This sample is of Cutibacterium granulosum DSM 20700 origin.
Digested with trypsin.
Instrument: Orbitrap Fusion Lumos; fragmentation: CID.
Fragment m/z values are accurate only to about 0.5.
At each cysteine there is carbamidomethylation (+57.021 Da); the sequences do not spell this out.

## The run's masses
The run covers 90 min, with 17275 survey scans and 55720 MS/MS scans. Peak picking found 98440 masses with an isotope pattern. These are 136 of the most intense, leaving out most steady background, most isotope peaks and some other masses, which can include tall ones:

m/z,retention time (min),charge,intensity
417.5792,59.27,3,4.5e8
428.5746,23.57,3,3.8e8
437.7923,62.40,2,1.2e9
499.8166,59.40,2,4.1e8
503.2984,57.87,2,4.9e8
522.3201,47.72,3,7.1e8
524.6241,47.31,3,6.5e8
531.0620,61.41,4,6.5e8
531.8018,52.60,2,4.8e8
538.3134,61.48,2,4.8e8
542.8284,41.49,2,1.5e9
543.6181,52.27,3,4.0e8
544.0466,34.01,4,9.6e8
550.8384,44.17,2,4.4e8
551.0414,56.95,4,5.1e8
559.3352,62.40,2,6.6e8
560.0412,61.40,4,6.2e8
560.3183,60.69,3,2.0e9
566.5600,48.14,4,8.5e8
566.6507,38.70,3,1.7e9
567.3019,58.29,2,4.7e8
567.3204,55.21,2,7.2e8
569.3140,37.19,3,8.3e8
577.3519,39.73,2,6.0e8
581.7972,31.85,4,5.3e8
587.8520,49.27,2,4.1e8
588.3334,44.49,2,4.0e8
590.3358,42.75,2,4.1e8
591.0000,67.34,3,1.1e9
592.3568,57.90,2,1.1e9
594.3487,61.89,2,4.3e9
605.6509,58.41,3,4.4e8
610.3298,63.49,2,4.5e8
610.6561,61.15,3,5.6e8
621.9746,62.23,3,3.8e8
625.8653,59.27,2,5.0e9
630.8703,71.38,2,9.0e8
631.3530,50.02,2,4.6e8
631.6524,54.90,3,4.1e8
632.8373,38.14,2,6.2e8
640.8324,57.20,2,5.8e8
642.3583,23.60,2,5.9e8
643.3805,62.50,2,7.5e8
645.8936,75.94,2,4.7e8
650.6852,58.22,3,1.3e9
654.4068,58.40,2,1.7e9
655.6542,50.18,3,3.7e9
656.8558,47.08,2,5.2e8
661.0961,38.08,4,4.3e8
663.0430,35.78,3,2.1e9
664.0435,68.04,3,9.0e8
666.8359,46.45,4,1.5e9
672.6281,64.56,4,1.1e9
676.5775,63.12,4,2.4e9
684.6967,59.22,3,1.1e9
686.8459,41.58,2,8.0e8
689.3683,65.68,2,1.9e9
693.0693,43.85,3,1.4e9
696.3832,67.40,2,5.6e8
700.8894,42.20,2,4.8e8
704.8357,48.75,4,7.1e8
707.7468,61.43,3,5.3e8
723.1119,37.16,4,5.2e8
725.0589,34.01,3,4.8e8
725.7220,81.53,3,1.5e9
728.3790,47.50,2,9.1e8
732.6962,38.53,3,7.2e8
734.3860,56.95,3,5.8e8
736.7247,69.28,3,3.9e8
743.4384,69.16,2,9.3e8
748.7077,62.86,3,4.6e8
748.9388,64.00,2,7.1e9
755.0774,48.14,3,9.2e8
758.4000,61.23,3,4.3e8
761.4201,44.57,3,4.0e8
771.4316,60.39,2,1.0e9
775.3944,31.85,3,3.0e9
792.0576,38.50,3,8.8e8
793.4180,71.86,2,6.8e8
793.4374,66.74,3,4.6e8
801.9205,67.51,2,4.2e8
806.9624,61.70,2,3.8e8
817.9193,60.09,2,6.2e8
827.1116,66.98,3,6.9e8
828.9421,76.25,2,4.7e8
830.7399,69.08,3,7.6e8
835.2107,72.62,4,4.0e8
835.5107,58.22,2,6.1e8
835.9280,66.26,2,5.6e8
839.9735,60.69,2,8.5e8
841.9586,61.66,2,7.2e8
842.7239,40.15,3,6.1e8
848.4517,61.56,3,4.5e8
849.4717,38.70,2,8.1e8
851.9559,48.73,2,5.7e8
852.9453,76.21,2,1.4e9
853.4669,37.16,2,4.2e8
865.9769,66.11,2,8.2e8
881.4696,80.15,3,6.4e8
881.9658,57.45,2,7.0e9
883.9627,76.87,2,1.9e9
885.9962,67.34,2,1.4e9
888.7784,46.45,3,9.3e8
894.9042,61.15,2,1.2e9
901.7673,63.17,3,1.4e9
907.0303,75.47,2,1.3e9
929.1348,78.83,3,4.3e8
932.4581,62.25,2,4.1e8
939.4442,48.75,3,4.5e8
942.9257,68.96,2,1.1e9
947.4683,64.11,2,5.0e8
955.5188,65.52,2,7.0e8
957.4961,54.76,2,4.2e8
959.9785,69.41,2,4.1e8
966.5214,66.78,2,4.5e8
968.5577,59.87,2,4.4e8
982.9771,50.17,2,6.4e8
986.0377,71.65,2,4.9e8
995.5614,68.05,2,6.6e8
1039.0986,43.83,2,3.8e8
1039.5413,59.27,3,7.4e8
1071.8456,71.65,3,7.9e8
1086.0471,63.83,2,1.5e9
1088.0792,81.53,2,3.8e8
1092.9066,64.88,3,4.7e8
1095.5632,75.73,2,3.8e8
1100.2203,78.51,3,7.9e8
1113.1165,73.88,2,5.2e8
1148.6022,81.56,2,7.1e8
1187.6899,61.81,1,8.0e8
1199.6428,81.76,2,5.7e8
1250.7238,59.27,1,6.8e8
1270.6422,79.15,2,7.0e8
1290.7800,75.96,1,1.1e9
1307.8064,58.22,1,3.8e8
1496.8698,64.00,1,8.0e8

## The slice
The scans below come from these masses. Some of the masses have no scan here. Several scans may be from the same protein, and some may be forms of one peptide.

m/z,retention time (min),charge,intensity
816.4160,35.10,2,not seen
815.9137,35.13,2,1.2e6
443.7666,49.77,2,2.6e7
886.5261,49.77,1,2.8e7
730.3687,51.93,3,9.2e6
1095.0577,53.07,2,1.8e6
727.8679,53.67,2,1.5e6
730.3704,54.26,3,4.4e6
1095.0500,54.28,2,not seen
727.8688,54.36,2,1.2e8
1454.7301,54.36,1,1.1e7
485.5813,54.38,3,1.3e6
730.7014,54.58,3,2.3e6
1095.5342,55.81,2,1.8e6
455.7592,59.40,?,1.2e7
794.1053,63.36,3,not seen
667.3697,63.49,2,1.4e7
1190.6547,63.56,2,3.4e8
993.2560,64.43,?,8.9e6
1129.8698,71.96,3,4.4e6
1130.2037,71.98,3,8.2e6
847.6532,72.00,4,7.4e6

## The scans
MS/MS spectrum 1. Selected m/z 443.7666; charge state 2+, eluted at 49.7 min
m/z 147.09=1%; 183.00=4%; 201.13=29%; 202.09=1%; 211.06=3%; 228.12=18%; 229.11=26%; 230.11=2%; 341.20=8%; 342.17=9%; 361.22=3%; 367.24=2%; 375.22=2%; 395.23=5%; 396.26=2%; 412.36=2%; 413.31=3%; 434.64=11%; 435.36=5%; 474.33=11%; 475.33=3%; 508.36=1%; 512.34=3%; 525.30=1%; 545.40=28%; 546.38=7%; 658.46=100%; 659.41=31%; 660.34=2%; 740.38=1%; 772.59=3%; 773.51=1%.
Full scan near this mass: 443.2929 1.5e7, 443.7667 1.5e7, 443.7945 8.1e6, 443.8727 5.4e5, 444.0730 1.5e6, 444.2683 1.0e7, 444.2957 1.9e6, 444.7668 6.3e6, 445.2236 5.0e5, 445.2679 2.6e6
Fragment matches: y3 +VEK 375.22 | y4 +V 474.33 | y5 +A 545.40 | y6 +L 658.46 | b2 +DI 229.11 | b3 +L 342.17 | b4 +A 413.31 | b5 +V 512.34 | b2-H2O 211.06 | b4-H2O 395.23 | a2 201.13 | precursor-H2O²⁺ 434.64 | b4-H2O+i 396.26 | y4+i 475.33 | y5+i 546.38 | y6+i 659.41
Likeliest peptide: DILAVVEK, 99%
From: Co-chaperonin GroES (groES, U1GDL8)

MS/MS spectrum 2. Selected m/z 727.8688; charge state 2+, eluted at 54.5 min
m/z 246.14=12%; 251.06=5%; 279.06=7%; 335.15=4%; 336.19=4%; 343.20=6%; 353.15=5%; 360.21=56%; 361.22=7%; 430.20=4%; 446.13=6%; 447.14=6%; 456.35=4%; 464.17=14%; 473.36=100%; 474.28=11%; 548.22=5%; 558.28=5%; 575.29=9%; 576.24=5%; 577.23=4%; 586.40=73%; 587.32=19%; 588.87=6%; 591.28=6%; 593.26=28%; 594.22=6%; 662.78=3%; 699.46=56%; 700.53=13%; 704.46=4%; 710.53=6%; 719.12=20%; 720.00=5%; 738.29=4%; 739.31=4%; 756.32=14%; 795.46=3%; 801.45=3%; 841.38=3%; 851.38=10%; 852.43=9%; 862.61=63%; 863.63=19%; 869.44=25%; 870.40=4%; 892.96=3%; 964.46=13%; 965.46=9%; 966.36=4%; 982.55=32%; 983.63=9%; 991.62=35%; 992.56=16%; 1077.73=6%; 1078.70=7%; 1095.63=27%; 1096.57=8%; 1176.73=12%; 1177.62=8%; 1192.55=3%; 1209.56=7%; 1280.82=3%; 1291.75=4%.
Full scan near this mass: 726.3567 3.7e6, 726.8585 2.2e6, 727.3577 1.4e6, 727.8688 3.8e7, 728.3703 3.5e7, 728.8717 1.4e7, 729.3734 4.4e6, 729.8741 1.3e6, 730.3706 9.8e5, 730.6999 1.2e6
Fragment matches: y2 +AR 246.14 | y3 +N 360.21 | y4 +L 473.36 | y5 +L 586.40 | y6 +L 699.46 | y7 +Y 862.61 | y8 +E 991.62 | y10 +GQ 1176.73 | y10²⁺ 588.87 | y11 +D 1291.75 | b2 +YD 279.06 | b3 +G 336.19 | b4 +Q 464.17 | b5 +E 593.26 | b6 +Y 756.32 | b7 +L 869.44 | b8 +L 982.55 | b9 +L 1095.63 | b10 +N 1209.56 | b11 +A 1280.82 | y3-NH3 343.20 | y4-NH3 456.35 | b4-H2O 446.13 | b5-H2O 575.29 | b6-H2O 738.29 | b6-NH3 739.31 | b7-H2O 851.38 | b8-H2O 964.46 | b9-NH3 1078.70 | b10-NH3 1192.55 | a2 251.06 | a7 841.38 | precursor-H2O²⁺ 719.12 | y3+i 361.22 | y4+i 474.28 | y5+i 587.32 | b5+i 594.22 | y6+i 700.53 | y7+i 863.63 | b7+i 870.40 | b8+i 983.63 | y8+i 992.56 | b9+i 1096.57 | y10+i 1177.62
Likeliest peptide: YDGQEYLLLNAR, 99%
From: Co-chaperonin GroES (groES, U1GDL8)

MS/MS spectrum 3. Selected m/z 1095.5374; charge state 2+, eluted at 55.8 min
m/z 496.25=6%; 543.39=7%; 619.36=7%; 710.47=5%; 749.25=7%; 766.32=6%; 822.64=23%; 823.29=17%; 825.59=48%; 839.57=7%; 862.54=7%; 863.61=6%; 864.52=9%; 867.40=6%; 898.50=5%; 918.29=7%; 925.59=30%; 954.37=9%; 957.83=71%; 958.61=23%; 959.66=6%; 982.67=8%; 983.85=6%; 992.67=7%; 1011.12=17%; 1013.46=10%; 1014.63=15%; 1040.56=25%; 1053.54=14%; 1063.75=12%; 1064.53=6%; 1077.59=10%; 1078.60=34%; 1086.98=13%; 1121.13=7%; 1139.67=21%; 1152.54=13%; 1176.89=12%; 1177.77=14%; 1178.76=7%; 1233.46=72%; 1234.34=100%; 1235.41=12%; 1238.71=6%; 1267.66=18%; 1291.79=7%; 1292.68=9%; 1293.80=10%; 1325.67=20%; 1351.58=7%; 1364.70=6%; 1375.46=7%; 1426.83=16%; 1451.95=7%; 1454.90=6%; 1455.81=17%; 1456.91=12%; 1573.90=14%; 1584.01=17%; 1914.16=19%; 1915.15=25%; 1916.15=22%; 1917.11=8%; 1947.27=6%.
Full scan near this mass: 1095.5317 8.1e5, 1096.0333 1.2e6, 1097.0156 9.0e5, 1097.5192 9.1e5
Fragment matches: y8 992.67 | y10 +GQ 1177.77 | y11 +D 1292.68 | y12 +Y 1455.81 | y13 +K 1584.01 | b8 898.50 | b9 +D 1013.46 | b10-NH3 1053.54 | precursor-H2O²⁺ 1086.98 | y10+i 1178.76 | y12+i 1456.91
Likeliest peptide: YGGTEVKYDGQEYLLLN[+0.9840]AR, 50% / YGGTEVKYDGQ[+0.9840]EYLLLNAR, 10%
The fragments leave the site open.
From: Co-chaperonin GroES (groES, U1GDL8), if the peptide is right

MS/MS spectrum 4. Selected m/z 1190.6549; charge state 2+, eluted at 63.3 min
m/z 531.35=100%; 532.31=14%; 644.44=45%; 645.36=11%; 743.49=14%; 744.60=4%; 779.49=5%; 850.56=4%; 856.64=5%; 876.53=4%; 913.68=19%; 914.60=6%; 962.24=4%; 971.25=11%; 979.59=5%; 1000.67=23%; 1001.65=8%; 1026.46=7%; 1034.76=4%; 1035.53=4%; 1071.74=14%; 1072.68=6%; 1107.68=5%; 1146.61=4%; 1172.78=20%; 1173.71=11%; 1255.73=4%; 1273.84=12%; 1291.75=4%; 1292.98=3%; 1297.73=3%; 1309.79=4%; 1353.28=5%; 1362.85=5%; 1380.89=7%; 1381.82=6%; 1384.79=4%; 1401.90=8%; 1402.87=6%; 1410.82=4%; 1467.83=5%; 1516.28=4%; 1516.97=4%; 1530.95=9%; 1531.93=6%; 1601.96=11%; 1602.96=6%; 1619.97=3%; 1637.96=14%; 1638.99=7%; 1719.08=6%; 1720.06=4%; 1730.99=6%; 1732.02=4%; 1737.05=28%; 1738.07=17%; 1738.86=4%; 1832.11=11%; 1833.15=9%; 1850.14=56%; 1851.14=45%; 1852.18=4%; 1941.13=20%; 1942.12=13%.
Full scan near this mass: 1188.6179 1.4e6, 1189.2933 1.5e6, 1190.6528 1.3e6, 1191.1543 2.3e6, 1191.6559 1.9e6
Fragment matches: y5 531.35 | y6 +I 644.44 | y7 +V 743.49 | y8 +L 856.64 | y9 +G 913.68 | y10 +S 1000.67 | y11 +A 1071.74 | y12 +T 1172.78 | y13 +T 1273.84 | y14 +Q 1401.90 | y15 +E 1530.95 | y16 +A 1601.96 | y17 +E 1730.99 | y19 +PL 1941.13 | y19²⁺ 971.25 | b7 779.49 | b8 +A 850.56 | b9 +E 979.59 | b10 +Q 1107.68 | b12 +TT 1309.79 | b13 +A 1380.89 | b14 +S 1467.83 | b16 +GL 1637.96 | b17 +V 1737.05 | b18 +I 1850.14 | y13-H2O 1255.73 | y14-NH3 1384.79 | b12-H2O 1291.75 | b13-H2O 1362.85 | b16-H2O 1619.97 | b17-H2O 1719.08 | b18-H2O 1832.11 | y5+i 532.31 | y6+i 645.36 | y7+i 744.60 | y9+i 914.60 | y10+i 1001.65 | y11+i 1072.68 | y12+i 1173.71 | b13+i 1381.82 | y14+i 1402.87 | y15+i 1531.93 | y16+i 1602.96 | b16+i 1638.99 | y17+i 1732.02 | b17+i 1738.07 | b18+i 1851.14 | y19+i 1942.12
Likeliest peptide: VLVQPLEAEQTTASGLVIPDTAK, 99%
From: Co-chaperonin GroES (groES, U1GDL8)

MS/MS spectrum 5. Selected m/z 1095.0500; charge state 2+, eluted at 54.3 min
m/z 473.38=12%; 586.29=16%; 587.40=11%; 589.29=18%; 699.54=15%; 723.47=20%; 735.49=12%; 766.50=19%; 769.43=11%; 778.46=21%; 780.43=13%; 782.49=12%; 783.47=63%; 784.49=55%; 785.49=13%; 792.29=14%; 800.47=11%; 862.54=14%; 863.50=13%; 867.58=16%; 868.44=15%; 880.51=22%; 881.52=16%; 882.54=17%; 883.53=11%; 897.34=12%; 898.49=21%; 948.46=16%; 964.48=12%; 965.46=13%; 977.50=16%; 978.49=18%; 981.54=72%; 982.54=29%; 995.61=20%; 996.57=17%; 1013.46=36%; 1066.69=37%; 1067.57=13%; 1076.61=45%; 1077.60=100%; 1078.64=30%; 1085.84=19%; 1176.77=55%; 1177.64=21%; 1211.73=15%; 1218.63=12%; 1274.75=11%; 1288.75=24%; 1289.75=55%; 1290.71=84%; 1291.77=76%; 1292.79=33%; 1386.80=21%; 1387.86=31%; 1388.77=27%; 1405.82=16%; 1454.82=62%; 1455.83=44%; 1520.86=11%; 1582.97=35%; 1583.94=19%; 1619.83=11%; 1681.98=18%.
Relative to scan 2, the neutral mass is about 734.36 Da heavier. Recurring here: scan 2's y4, y6, y7, y10 and y11. Moved by the same mass: scan 2's b2 to 1013.46 (b9 here).
Fragment matches: y4 473.38 | y6 +LL 699.54 | y7 +Y 862.54 | y10 +GQE 1176.77 | y11 +D 1291.77 | y12 +Y 1454.82 | y13 +K 1582.97 | y13²⁺ 792.29 | y14 +V 1681.98 | b7 735.49 | b8 +Y 898.49 | b9 +D 1013.46 | y11-NH3 1274.75 | b6-H2O 589.29 | b8-H2O 880.51 | b9-H2O 995.61 | y10+i 1177.64 | y11+i 1292.79 | y12+i 1455.83 | y13+i 1583.94
Likeliest peptide: YGGTEVKYDGQEYLLLNAR, 99%
From: Co-chaperonin GroES (groES, U1GDL8)

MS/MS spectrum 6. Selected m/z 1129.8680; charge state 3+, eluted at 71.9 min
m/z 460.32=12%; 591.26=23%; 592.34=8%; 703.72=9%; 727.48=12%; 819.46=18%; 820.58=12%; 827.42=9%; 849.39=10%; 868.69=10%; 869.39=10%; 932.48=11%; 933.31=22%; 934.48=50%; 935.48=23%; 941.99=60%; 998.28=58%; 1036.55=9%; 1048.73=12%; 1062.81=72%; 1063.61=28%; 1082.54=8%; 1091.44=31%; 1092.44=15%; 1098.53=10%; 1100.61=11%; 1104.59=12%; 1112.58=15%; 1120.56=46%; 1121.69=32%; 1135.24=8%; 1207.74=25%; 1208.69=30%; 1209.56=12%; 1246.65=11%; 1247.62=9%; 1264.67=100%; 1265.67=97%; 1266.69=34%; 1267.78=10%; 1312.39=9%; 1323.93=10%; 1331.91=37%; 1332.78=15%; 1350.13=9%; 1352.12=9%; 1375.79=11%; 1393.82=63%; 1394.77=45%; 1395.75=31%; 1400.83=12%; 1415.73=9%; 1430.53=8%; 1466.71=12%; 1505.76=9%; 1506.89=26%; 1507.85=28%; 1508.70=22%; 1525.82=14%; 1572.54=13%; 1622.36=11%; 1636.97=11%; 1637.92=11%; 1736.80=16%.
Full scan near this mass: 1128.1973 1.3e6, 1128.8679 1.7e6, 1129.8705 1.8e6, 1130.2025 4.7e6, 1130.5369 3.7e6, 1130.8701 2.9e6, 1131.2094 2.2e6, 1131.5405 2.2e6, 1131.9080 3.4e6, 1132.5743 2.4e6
Fragment matches: y4 460.32 | y5 +M 591.26 | y7 +EV 819.46 | y8 +D 934.48 | y9 +W 1120.56 | y10 +S 1207.74 | y11 +G 1264.67 | y12 +E 1393.82 | y13 +I 1506.89 | y15 +TE 1736.80 | y15²⁺ 869.39 | b7 727.48 | b10 +PHH 1098.53 | b18²⁺ 998.28 | b19²⁺ +E 1062.81 | b20²⁺ +G 1091.44 | y11-H2O 1246.65 | b17-H2O²⁺ 932.48 | y5+i 592.34 | y8+i 935.48 | y9+i 1121.69 | y11+i 1265.67 | y12+i 1394.77 | y13+i 1507.85
Likeliest peptide: IVQESGLPHHTSSMFTEIEGSWDEVMDVVK, 99%
From: Thiamine-binding protein domain-containing protein (H641_03837, U1FD88)

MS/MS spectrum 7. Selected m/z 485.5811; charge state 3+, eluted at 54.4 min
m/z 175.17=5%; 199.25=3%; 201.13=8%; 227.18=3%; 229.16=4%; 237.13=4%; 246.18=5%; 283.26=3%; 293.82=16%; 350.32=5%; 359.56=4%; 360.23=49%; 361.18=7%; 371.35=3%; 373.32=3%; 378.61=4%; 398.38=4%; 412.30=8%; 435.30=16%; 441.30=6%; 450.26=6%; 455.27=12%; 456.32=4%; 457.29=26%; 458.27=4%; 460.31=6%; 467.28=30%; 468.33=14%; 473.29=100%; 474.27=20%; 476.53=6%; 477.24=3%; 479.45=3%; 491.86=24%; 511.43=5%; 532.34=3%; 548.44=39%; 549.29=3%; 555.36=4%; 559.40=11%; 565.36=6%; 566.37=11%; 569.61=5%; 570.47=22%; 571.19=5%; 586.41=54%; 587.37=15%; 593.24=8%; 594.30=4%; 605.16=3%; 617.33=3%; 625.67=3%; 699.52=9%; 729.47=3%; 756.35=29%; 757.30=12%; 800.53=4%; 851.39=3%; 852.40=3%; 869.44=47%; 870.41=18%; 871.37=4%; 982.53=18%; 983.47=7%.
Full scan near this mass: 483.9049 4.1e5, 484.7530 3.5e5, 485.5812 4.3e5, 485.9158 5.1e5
The same neutral mass as scan 2, in a different charge state and at about the same time. Recurring here: scan 2's b6, b7, b8, y2, y3, y4, y5 and y6.
Fragment matches: y1 +R 175.17 | y2 +A 246.18 | y3 +N 360.23 | y4 +L 473.29 | y5 +L 586.41 | y5²⁺ 293.82 | y6 +L 699.52 | y6²⁺ 350.32 | b5 593.24 | b6 +Y 756.35 | b7 +L 869.44 | b7²⁺ 435.30 | b8 +L 982.53 | b8²⁺ 491.86 | b9²⁺ +L 548.44 | y2-NH3 229.16 | y4-H2O 455.27 | b7-H2O 851.39 | y3+i 361.18 | y4+i 474.27 | y5+i 587.37 | b5+i 594.30 | b6+i 757.30 | b7+i 870.41 | b8+i 983.47
Likeliest peptide: YDGQEYLLLNAR, 99%
From: Co-chaperonin GroES (groES, U1GDL8)

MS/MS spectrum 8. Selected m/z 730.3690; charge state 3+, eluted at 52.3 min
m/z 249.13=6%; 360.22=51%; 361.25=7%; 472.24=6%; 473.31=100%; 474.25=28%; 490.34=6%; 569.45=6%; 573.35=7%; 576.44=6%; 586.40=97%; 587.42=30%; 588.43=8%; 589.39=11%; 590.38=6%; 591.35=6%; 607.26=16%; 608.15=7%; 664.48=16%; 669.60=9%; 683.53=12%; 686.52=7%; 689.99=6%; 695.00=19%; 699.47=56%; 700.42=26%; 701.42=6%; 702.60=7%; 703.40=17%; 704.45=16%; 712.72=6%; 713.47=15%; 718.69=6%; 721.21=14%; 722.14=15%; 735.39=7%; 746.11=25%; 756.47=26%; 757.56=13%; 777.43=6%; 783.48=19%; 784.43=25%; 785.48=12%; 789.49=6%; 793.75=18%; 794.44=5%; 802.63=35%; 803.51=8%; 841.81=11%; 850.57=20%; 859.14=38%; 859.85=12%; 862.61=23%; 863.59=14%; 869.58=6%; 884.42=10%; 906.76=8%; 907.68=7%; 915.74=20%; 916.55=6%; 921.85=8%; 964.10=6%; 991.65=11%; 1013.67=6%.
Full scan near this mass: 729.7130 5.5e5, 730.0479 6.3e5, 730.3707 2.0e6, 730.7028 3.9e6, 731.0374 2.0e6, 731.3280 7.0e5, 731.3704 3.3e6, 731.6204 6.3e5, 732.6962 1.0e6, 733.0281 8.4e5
Same neutral mass as scan 5, in a different charge state, but 2 min earlier. Shared peaks include that scan's b7, y4, y6 and y7.
Fragment matches: y3 +NAR 360.22 | y4 +L 473.31 | y5 +L 586.40 | y6 +L 699.47 | y7 +Y 862.61 | y8 +E 991.65 | y14²⁺ 841.81 | b6 607.26 | b7 +K 735.39 | b12²⁺ 664.48 | b13²⁺ +Y 746.11 | b14²⁺ +L 802.63 | b15²⁺ +L 859.14 | b16²⁺ +L 915.74 | y5-NH3 569.45 | y4+i 474.25 | y5+i 587.42 | b6+i 608.15 | y6+i 700.42 | y7+i 863.59
Likeliest peptide: YGGTEVKYDGQEYLLLNAR, 99%
From: Co-chaperonin GroES (groES, U1GDL8)

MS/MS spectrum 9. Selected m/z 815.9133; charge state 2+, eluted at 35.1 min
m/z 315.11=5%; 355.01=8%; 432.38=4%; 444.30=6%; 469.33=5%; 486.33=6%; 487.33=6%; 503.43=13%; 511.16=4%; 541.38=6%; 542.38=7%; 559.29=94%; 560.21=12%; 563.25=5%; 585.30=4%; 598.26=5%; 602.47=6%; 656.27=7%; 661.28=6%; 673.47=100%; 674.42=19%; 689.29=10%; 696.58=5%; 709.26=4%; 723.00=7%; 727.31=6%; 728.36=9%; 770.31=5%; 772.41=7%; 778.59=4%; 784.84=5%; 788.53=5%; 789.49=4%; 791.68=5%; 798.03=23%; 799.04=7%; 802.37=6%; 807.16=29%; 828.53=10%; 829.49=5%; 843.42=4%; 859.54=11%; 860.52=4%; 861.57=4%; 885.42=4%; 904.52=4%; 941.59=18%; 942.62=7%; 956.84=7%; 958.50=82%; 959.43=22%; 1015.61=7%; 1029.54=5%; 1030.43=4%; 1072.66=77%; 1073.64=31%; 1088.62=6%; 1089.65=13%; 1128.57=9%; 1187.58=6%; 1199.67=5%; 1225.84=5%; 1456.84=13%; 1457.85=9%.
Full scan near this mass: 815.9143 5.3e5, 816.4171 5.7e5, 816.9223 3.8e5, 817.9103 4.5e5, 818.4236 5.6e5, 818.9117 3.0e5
Fragment matches: y4 432.38 | y5 +A 503.43 | y6 +V 602.47 | y7 +A 673.47 | y8 +D 788.53 | y9 +A 859.54 | y11 +GV 1015.61 | y12 +G 1072.66 | y13 +D 1187.58 | b3 +ASR 315.11 | b4 +E 444.30 | b5 +D 559.29 | b8 +GGV 772.41 | b9 +A 843.42 | b11 +DA 1029.54 | b12 +V 1128.57 | b13 +A 1199.67 | b16 +SAV 1456.84 | y5-NH3 486.33 | y10-NH3 941.59 | b5-H2O 541.38 | b5-NH3 542.38 | b6-H2O 598.26 | b7-NH3 656.27 | b10 or y10 958.50 | precursor-H2O²⁺ 807.16 | b5+i 560.21 | y7+i 674.42 | y9+i 860.52 | y10-NH3+i 942.62 | y12+i 1073.64 | b16+i 1457.85
Likeliest peptide: ASREDGGVADAVASAVR, 99%
From: Thiamine-binding protein domain-containing protein (H641_03837, U1FD88)

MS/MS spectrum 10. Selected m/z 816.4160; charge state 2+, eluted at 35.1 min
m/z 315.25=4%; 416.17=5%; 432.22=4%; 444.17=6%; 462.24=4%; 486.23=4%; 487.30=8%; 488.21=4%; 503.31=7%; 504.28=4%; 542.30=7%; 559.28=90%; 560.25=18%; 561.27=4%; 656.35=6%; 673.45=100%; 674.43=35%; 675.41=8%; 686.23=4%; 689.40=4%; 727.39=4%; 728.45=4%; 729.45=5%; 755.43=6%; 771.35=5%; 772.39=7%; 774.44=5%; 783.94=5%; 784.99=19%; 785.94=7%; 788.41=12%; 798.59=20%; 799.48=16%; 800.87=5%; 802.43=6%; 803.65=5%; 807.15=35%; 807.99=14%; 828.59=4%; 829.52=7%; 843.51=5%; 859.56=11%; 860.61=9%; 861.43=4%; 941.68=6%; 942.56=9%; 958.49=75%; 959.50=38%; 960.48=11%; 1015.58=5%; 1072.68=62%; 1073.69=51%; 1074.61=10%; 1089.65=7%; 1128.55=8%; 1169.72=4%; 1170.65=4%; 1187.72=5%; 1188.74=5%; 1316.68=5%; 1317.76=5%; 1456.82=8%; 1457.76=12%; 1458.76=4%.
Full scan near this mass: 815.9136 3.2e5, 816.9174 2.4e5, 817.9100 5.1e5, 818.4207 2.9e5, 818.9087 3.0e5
Fragment matches: y4 432.22 | y5 +A 503.31 | y7 +AV 673.45 | y8 +D 788.41 | y9 +A 859.56 | y11 +GV 1015.58 | y12 +G 1072.68 | y13 +D 1187.72 | y14 +E 1316.68 | b3 +ASR 315.25 | b4 +E 444.17 | b5 +D 559.28 | b8 +GGV 772.39 | b9 +A 843.51 | b12 +DAV 1128.55 | b16 1456.82 | y5-NH3 486.23 | y13-H2O 1169.72 | b5-NH3 542.30 | b8-NH3 755.43 | a4 416.17 | y10 or b10 958.49 | precursor-H2O²⁺ 807.15 | b5+i 560.25 | y7+i 674.43 | y12+i 1073.69 | y13+i 1188.74 | y14+i 1317.76
Likeliest peptide: ASREDGGVADAVASAVR isolated at M+1, 99%
From: Thiamine-binding protein domain-containing protein (H641_03837, U1FD88)

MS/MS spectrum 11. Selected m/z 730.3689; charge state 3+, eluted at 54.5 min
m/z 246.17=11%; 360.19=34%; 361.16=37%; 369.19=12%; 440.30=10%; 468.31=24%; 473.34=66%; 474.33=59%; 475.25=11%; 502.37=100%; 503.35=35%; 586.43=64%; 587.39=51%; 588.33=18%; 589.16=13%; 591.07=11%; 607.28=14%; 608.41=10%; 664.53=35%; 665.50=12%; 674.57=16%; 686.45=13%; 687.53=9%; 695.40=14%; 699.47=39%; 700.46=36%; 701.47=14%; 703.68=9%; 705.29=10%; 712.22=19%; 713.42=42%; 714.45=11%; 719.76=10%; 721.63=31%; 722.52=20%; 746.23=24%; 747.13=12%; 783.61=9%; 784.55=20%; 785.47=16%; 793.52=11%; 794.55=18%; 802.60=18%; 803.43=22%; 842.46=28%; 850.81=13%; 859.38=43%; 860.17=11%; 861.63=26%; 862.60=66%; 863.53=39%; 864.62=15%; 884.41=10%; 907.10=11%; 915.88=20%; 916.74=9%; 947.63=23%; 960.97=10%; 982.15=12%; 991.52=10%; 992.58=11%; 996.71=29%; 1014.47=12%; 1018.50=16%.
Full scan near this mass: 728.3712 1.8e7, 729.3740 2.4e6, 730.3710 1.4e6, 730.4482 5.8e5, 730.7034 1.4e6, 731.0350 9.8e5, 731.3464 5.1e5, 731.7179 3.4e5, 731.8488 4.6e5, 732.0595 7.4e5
Same precursor as scan 8, but 2 min later. Recurring here: scan 8's b14²⁺, b15²⁺, y3, y4, y5, y6, y7 and y8.
Fragment matches: y2 +AR 246.17 | y3 +N 360.19 | y4 +L 473.34 | y5 +L 586.43 | y6 +L 699.47 | y7 +Y 862.60 | y8 +E 991.52 | b6 607.28 | b12²⁺ 664.53 | b14²⁺ +YL 802.60 | b15²⁺ +L 859.38 | b4-H2O 361.16 | b14-H2O²⁺ 793.52 | y7+i 863.53
Likeliest peptide: YGGTEVKYDGQEYLLLNAR, 99%
From: Co-chaperonin GroES (groES, U1GDL8)

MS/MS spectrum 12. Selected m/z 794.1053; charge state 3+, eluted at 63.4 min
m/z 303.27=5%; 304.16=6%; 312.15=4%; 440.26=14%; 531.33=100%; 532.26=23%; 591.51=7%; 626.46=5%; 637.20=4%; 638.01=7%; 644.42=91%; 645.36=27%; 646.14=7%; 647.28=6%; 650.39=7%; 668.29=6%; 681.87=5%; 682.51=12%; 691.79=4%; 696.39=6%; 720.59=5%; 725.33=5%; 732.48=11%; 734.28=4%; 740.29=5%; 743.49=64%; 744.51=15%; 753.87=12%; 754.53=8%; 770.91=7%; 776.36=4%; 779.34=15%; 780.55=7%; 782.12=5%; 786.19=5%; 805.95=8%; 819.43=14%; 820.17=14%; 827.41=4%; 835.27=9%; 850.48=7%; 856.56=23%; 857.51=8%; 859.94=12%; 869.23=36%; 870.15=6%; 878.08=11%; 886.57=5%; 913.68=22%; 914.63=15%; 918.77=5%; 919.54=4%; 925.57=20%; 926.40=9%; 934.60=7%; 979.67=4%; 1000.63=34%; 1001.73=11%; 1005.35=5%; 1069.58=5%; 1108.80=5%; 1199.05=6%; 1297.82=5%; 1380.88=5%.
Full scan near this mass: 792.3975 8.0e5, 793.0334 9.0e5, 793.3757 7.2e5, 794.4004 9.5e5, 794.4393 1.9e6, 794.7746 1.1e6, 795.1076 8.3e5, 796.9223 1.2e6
The same neutral mass as scan 4, at another charge and at about the same time. Recurring here: that scan's b9, b13, y5, y6, y7, y8, y9 and y10.
Fragment matches: y5 531.33 | y6 +I 644.42 | y7 +V 743.49 | y8 +L 856.56 | y9 +G 913.68 | y10 +S 1000.63 | b3 +VLV 312.15 | b4 +Q 440.26 | b6 +PL 650.39 | b8 +EA 850.48 | b9 +E 979.67 | b13 1380.88 | b16²⁺ +SGL 819.43 | b17²⁺ +V 869.23 | b18²⁺ +I 925.57 | y6-H2O 626.46 | b13-H2O²⁺ 681.87 | b15-H2O²⁺ 753.87 | b17-H2O²⁺ 859.94 | b22-H2O²⁺ 1108.80 | y5+i 532.26 | y6+i 645.36 | y7+i 744.51 | y8+i 857.51 | y9+i 914.63 | y10+i 1001.73
Likeliest peptide: VLVQPLEAEQTTASGLVIPDTAK, 99%
From: Co-chaperonin GroES (groES, U1GDL8)

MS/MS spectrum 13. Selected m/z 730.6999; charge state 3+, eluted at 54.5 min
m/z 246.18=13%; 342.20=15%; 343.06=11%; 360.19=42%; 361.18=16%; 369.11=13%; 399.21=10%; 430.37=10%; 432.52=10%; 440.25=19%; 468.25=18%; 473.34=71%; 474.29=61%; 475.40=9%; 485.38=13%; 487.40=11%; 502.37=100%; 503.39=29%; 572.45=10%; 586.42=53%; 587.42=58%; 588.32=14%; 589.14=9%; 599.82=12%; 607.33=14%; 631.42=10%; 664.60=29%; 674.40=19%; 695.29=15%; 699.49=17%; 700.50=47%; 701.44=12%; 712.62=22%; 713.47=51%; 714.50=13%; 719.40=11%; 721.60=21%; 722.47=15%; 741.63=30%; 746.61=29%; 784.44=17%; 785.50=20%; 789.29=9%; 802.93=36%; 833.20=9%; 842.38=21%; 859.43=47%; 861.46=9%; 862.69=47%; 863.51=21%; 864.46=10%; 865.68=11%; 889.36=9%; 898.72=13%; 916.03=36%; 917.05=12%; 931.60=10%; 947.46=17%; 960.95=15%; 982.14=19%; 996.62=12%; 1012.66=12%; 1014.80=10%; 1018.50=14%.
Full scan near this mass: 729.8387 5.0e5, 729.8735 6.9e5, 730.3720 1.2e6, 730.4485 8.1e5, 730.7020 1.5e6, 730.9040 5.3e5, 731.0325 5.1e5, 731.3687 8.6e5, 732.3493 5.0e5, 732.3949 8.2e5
Compared with scan 5, this peptide measures about 0.99 Da heavier. Recurring here: that scan's y4, y6 and y7.
Fragment matches: y2 +AR 246.18 | y3 +N 360.19 | y4 +L 473.34 | y5 +L 586.42 | y6 +L 699.49 | y7 +Y 862.69 | y14²⁺ 842.38 | b6 607.33 | b13²⁺ 746.61 | b14²⁺ +L 802.93 | b15²⁺ +L 859.43 | b16²⁺ +L 916.03 | y3-H2O 342.20 | y7+i 863.51
Likeliest peptide: YGGTEVKYDGQ[+0.9840]EYLLLNAR, 85%
From: Co-chaperonin GroES (groES, U1GDL8)

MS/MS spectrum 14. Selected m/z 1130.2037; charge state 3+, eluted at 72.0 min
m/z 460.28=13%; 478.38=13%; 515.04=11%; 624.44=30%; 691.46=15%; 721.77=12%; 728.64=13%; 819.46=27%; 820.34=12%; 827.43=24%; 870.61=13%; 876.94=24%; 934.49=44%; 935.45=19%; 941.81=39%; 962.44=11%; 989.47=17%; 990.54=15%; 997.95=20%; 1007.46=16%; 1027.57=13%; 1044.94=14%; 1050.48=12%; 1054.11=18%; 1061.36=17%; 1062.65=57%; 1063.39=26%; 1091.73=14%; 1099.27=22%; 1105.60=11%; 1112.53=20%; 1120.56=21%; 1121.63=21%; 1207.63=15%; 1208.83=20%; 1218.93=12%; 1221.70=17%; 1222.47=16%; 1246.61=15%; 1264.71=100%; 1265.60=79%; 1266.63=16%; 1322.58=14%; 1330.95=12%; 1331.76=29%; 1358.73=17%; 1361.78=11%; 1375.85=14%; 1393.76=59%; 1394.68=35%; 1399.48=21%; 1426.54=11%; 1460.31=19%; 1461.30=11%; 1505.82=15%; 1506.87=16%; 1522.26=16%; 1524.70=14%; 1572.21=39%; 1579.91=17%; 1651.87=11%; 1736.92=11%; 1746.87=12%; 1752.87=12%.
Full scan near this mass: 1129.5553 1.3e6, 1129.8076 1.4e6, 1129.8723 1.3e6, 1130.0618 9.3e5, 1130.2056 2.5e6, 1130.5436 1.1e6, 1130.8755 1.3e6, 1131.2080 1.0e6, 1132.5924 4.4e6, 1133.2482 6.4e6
Fragment matches: y4 460.28 | y7 +EVM 819.46 | y8 +D 934.49 | y9 +W 1120.56 | y10 +S 1207.63 | y11 +G 1264.71 | y12 +E 1393.76 | y13 +I 1506.87 | y15 +TE 1736.92 | b15 1651.87 | b16 +T 1752.87 | b16²⁺ 876.94 | b17²⁺ +E 941.81 | b18²⁺ +I 997.95 | b19²⁺ +E 1062.65 | b25²⁺ 1399.48 | b27²⁺ +MD 1522.26 | y11-H2O 1246.61 | y7+i 820.34 | y8+i 935.45 | y11+i 1265.60 | y12+i 1394.68
Likeliest peptide: IVQESGLPHHTSSMFTEIEGSWDEVMDVVK isolated at M+1, 90%
From: Thiamine-binding protein domain-containing protein (H641_03837, U1FD88)

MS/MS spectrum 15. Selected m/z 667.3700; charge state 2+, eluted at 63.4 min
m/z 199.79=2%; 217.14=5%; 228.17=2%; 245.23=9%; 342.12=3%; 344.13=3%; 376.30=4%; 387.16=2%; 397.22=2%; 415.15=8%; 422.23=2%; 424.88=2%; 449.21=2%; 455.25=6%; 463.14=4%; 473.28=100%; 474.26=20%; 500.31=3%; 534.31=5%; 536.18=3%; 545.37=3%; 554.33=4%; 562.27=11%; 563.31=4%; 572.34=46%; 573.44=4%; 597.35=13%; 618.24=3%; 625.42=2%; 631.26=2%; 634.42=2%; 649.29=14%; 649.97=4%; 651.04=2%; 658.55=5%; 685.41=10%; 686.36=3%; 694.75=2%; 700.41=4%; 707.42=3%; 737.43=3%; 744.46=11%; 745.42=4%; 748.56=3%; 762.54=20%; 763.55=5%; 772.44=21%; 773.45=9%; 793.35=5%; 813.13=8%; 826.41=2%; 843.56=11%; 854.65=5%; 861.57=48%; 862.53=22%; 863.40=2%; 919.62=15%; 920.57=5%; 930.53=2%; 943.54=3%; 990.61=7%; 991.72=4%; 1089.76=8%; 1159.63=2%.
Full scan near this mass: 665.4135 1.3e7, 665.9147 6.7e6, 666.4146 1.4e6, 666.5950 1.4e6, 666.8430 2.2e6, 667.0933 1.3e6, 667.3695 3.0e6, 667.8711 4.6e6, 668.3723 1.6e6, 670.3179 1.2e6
Fragment matches: y4 376.30 | y5 +P 473.28 | y6 +V 572.34 | y7 +L 685.41 | y8 +S 772.44 | y9 +F 919.62 | y10 +A 990.61 | y11 +V 1089.76 | b2 +MI 245.23 | b3 +V 344.13 | b4 +A 415.15 | b5 +F 562.27 | b6 +S 649.29 | b7 +L 762.54 | b8 +V 861.57 | b12 1159.63 | y5-H2O 455.25 | y6-H2O 554.33 | b4-H2O 397.22 | b6-H2O 631.26 | b7-H2O 744.46 | b8-H2O 843.56 | a2 217.14 | a5 534.31 | a9 930.53 | precursor-H2O²⁺ 658.55 | y5+i 474.26 | b5+i 563.31 | y6+i 573.44 | y7+i 686.36 | b7-H2O+i 745.42 | b7+i 763.55 | y8+i 773.45 | b8+i 862.53 | y9+i 920.57 | y10+i 991.72
Likeliest peptide: MIVAFSLVPSGGR, 99%
From: Thiamine-binding protein domain-containing protein (H641_03837, U1FD88)

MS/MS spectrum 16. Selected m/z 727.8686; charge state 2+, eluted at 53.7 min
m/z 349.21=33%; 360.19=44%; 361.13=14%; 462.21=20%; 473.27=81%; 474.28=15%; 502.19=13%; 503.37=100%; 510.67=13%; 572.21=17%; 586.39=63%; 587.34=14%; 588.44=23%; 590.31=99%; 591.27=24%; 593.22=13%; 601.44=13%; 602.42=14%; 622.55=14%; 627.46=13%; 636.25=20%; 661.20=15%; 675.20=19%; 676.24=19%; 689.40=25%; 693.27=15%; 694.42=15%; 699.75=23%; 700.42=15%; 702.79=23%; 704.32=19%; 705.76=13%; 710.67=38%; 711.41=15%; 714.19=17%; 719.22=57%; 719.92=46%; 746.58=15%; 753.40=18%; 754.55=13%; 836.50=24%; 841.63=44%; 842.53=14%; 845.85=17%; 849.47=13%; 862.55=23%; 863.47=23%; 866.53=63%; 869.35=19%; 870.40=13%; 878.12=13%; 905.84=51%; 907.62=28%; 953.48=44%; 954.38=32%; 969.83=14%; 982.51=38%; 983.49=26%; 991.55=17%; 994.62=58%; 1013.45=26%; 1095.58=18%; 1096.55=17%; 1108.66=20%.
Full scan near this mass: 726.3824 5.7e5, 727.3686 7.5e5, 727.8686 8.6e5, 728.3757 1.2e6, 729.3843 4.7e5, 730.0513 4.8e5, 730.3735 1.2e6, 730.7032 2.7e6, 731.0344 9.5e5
The same precursor as scan 2. The peaks in common include scan 2's b7, b8, b9, y3, y4, y5, y7 and y8.
Fragment matches: y3 +NAR 360.19 | y4 +L 473.27 | y5 +L 586.39 | y7 +YL 862.55 | y8 +E 991.55 | b5 593.22 | b7 +YL 869.35 | b8 +L 982.51 | b9 +L 1095.58 | precursor-H2O²⁺ 719.22 | y3+i 361.13 | y4+i 474.28 | y5+i 587.34 | b7+i 870.40 | b8+i 983.49
Likeliest peptide: YDGQEYLLLNAR, 99%
From: Co-chaperonin GroES (groES, U1GDL8)

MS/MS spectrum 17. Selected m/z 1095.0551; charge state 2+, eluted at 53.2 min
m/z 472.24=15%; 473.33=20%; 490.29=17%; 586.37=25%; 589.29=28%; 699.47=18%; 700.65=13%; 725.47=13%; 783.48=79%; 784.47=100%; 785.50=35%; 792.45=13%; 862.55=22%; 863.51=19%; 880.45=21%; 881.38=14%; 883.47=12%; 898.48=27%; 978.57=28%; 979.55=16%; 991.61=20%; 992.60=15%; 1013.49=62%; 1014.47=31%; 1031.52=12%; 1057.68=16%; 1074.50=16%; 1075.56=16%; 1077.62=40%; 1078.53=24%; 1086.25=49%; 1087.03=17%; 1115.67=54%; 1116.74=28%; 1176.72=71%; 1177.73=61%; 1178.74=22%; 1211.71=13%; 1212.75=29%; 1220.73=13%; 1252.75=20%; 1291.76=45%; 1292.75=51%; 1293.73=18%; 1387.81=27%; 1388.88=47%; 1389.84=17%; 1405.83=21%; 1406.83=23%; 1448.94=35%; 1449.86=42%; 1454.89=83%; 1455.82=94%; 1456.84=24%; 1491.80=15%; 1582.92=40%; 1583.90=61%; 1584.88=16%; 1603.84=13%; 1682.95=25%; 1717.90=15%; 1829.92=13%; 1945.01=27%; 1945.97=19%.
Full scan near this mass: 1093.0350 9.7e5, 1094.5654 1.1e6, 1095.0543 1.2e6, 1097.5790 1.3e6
The same precursor as scan 5. Recurring here: scan 5's b9, y4, y6, y7, y10, y11, y12 and y13.
Fragment matches: y4 473.33 | y5 +L 586.37 | y6 +L 699.47 | y7 +Y 862.55 | y8 +E 991.61 | y10 +GQ 1176.72 | y11 +D 1291.76 | y12 +Y 1454.89 | y13 +K 1582.92 | b8 898.48 | b9 +D 1013.49 | b14 1603.84 | b16 +LL 1829.92 | b5-H2O 490.29 | b6-H2O 589.29 | b8-H2O 880.45 | precursor-H2O²⁺ 1086.25 | b8-H2O+i 881.38 | y8+i 992.60 | b9+i 1014.47 | y10+i 1177.73 | y12+i 1455.82
Likeliest peptide: YGGTEVKYDGQEYLLLNAR, 90%
From: Co-chaperonin GroES (groES, U1GDL8)

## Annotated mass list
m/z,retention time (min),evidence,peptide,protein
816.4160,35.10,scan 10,ASREDGGVADAVASAVR isolated at M+1,Thiamine-binding protein domain-containing protein (U1FD88)
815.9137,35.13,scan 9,ASREDGGVADAVASAVR,Thiamine-binding protein domain-containing protein (U1FD88)
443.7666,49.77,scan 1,DILAVVEK,groES
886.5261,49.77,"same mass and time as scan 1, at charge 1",DILAVVEK,groES
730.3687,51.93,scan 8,YGGTEVKYDGQEYLLLNAR,groES
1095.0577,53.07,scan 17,YGGTEVKYDGQEYLLLNAR,groES
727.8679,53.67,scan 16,YDGQEYLLLNAR,groES
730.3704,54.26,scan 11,YGGTEVKYDGQEYLLLNAR,groES
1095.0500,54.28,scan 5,YGGTEVKYDGQEYLLLNAR,groES
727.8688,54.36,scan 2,YDGQEYLLLNAR,groES
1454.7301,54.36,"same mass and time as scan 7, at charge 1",YDGQEYLLLNAR,groES
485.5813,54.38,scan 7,YDGQEYLLLNAR,groES
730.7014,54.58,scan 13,YGGTEVKYDGQ[+0.9840]EYLLLNAR,groES
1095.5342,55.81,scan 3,YGGTEVKYDGQEYLLLN[+0.9840]AR (uncertain),"groES, if the peptide is right"
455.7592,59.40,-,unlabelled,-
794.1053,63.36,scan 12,VLVQPLEAEQTTASGLVIPDTAK,groES
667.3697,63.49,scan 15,MIVAFSLVPSGGR,Thiamine-binding protein domain-containing protein (U1FD88)
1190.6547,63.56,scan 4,VLVQPLEAEQTTASGLVIPDTAK,groES
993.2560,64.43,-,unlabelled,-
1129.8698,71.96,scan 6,IVQESGLPHHTSSMFTEIEGSWDEVMDVVK,Thiamine-binding protein domain-containing protein (U1FD88)
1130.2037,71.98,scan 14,IVQESGLPHHTSSMFTEIEGSWDEVMDVVK isolated at M+1,Thiamine-binding protein domain-containing protein (U1FD88)
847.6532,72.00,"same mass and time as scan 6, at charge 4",IVQESGLPHHTSSMFTEIEGSWDEVMDVVK,Thiamine-binding protein domain-containing protein (U1FD88)

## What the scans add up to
- Scans 1, 2, 4, 5, 7, 8, 11, 12, 13, 16 and 17: 4 peptides of Co-chaperonin GroES (groES, U1GDL8). These scans cover residues 12-34 and 72-98 of its 98 residues. Scan 3 may belong here too.
- Scans 6, 9, 10, 14 and 15: 3 peptides of Thiamine-binding protein domain-containing protein (H641_03837, U1FD88). These scans cover residues 1-60 of its 105 residues.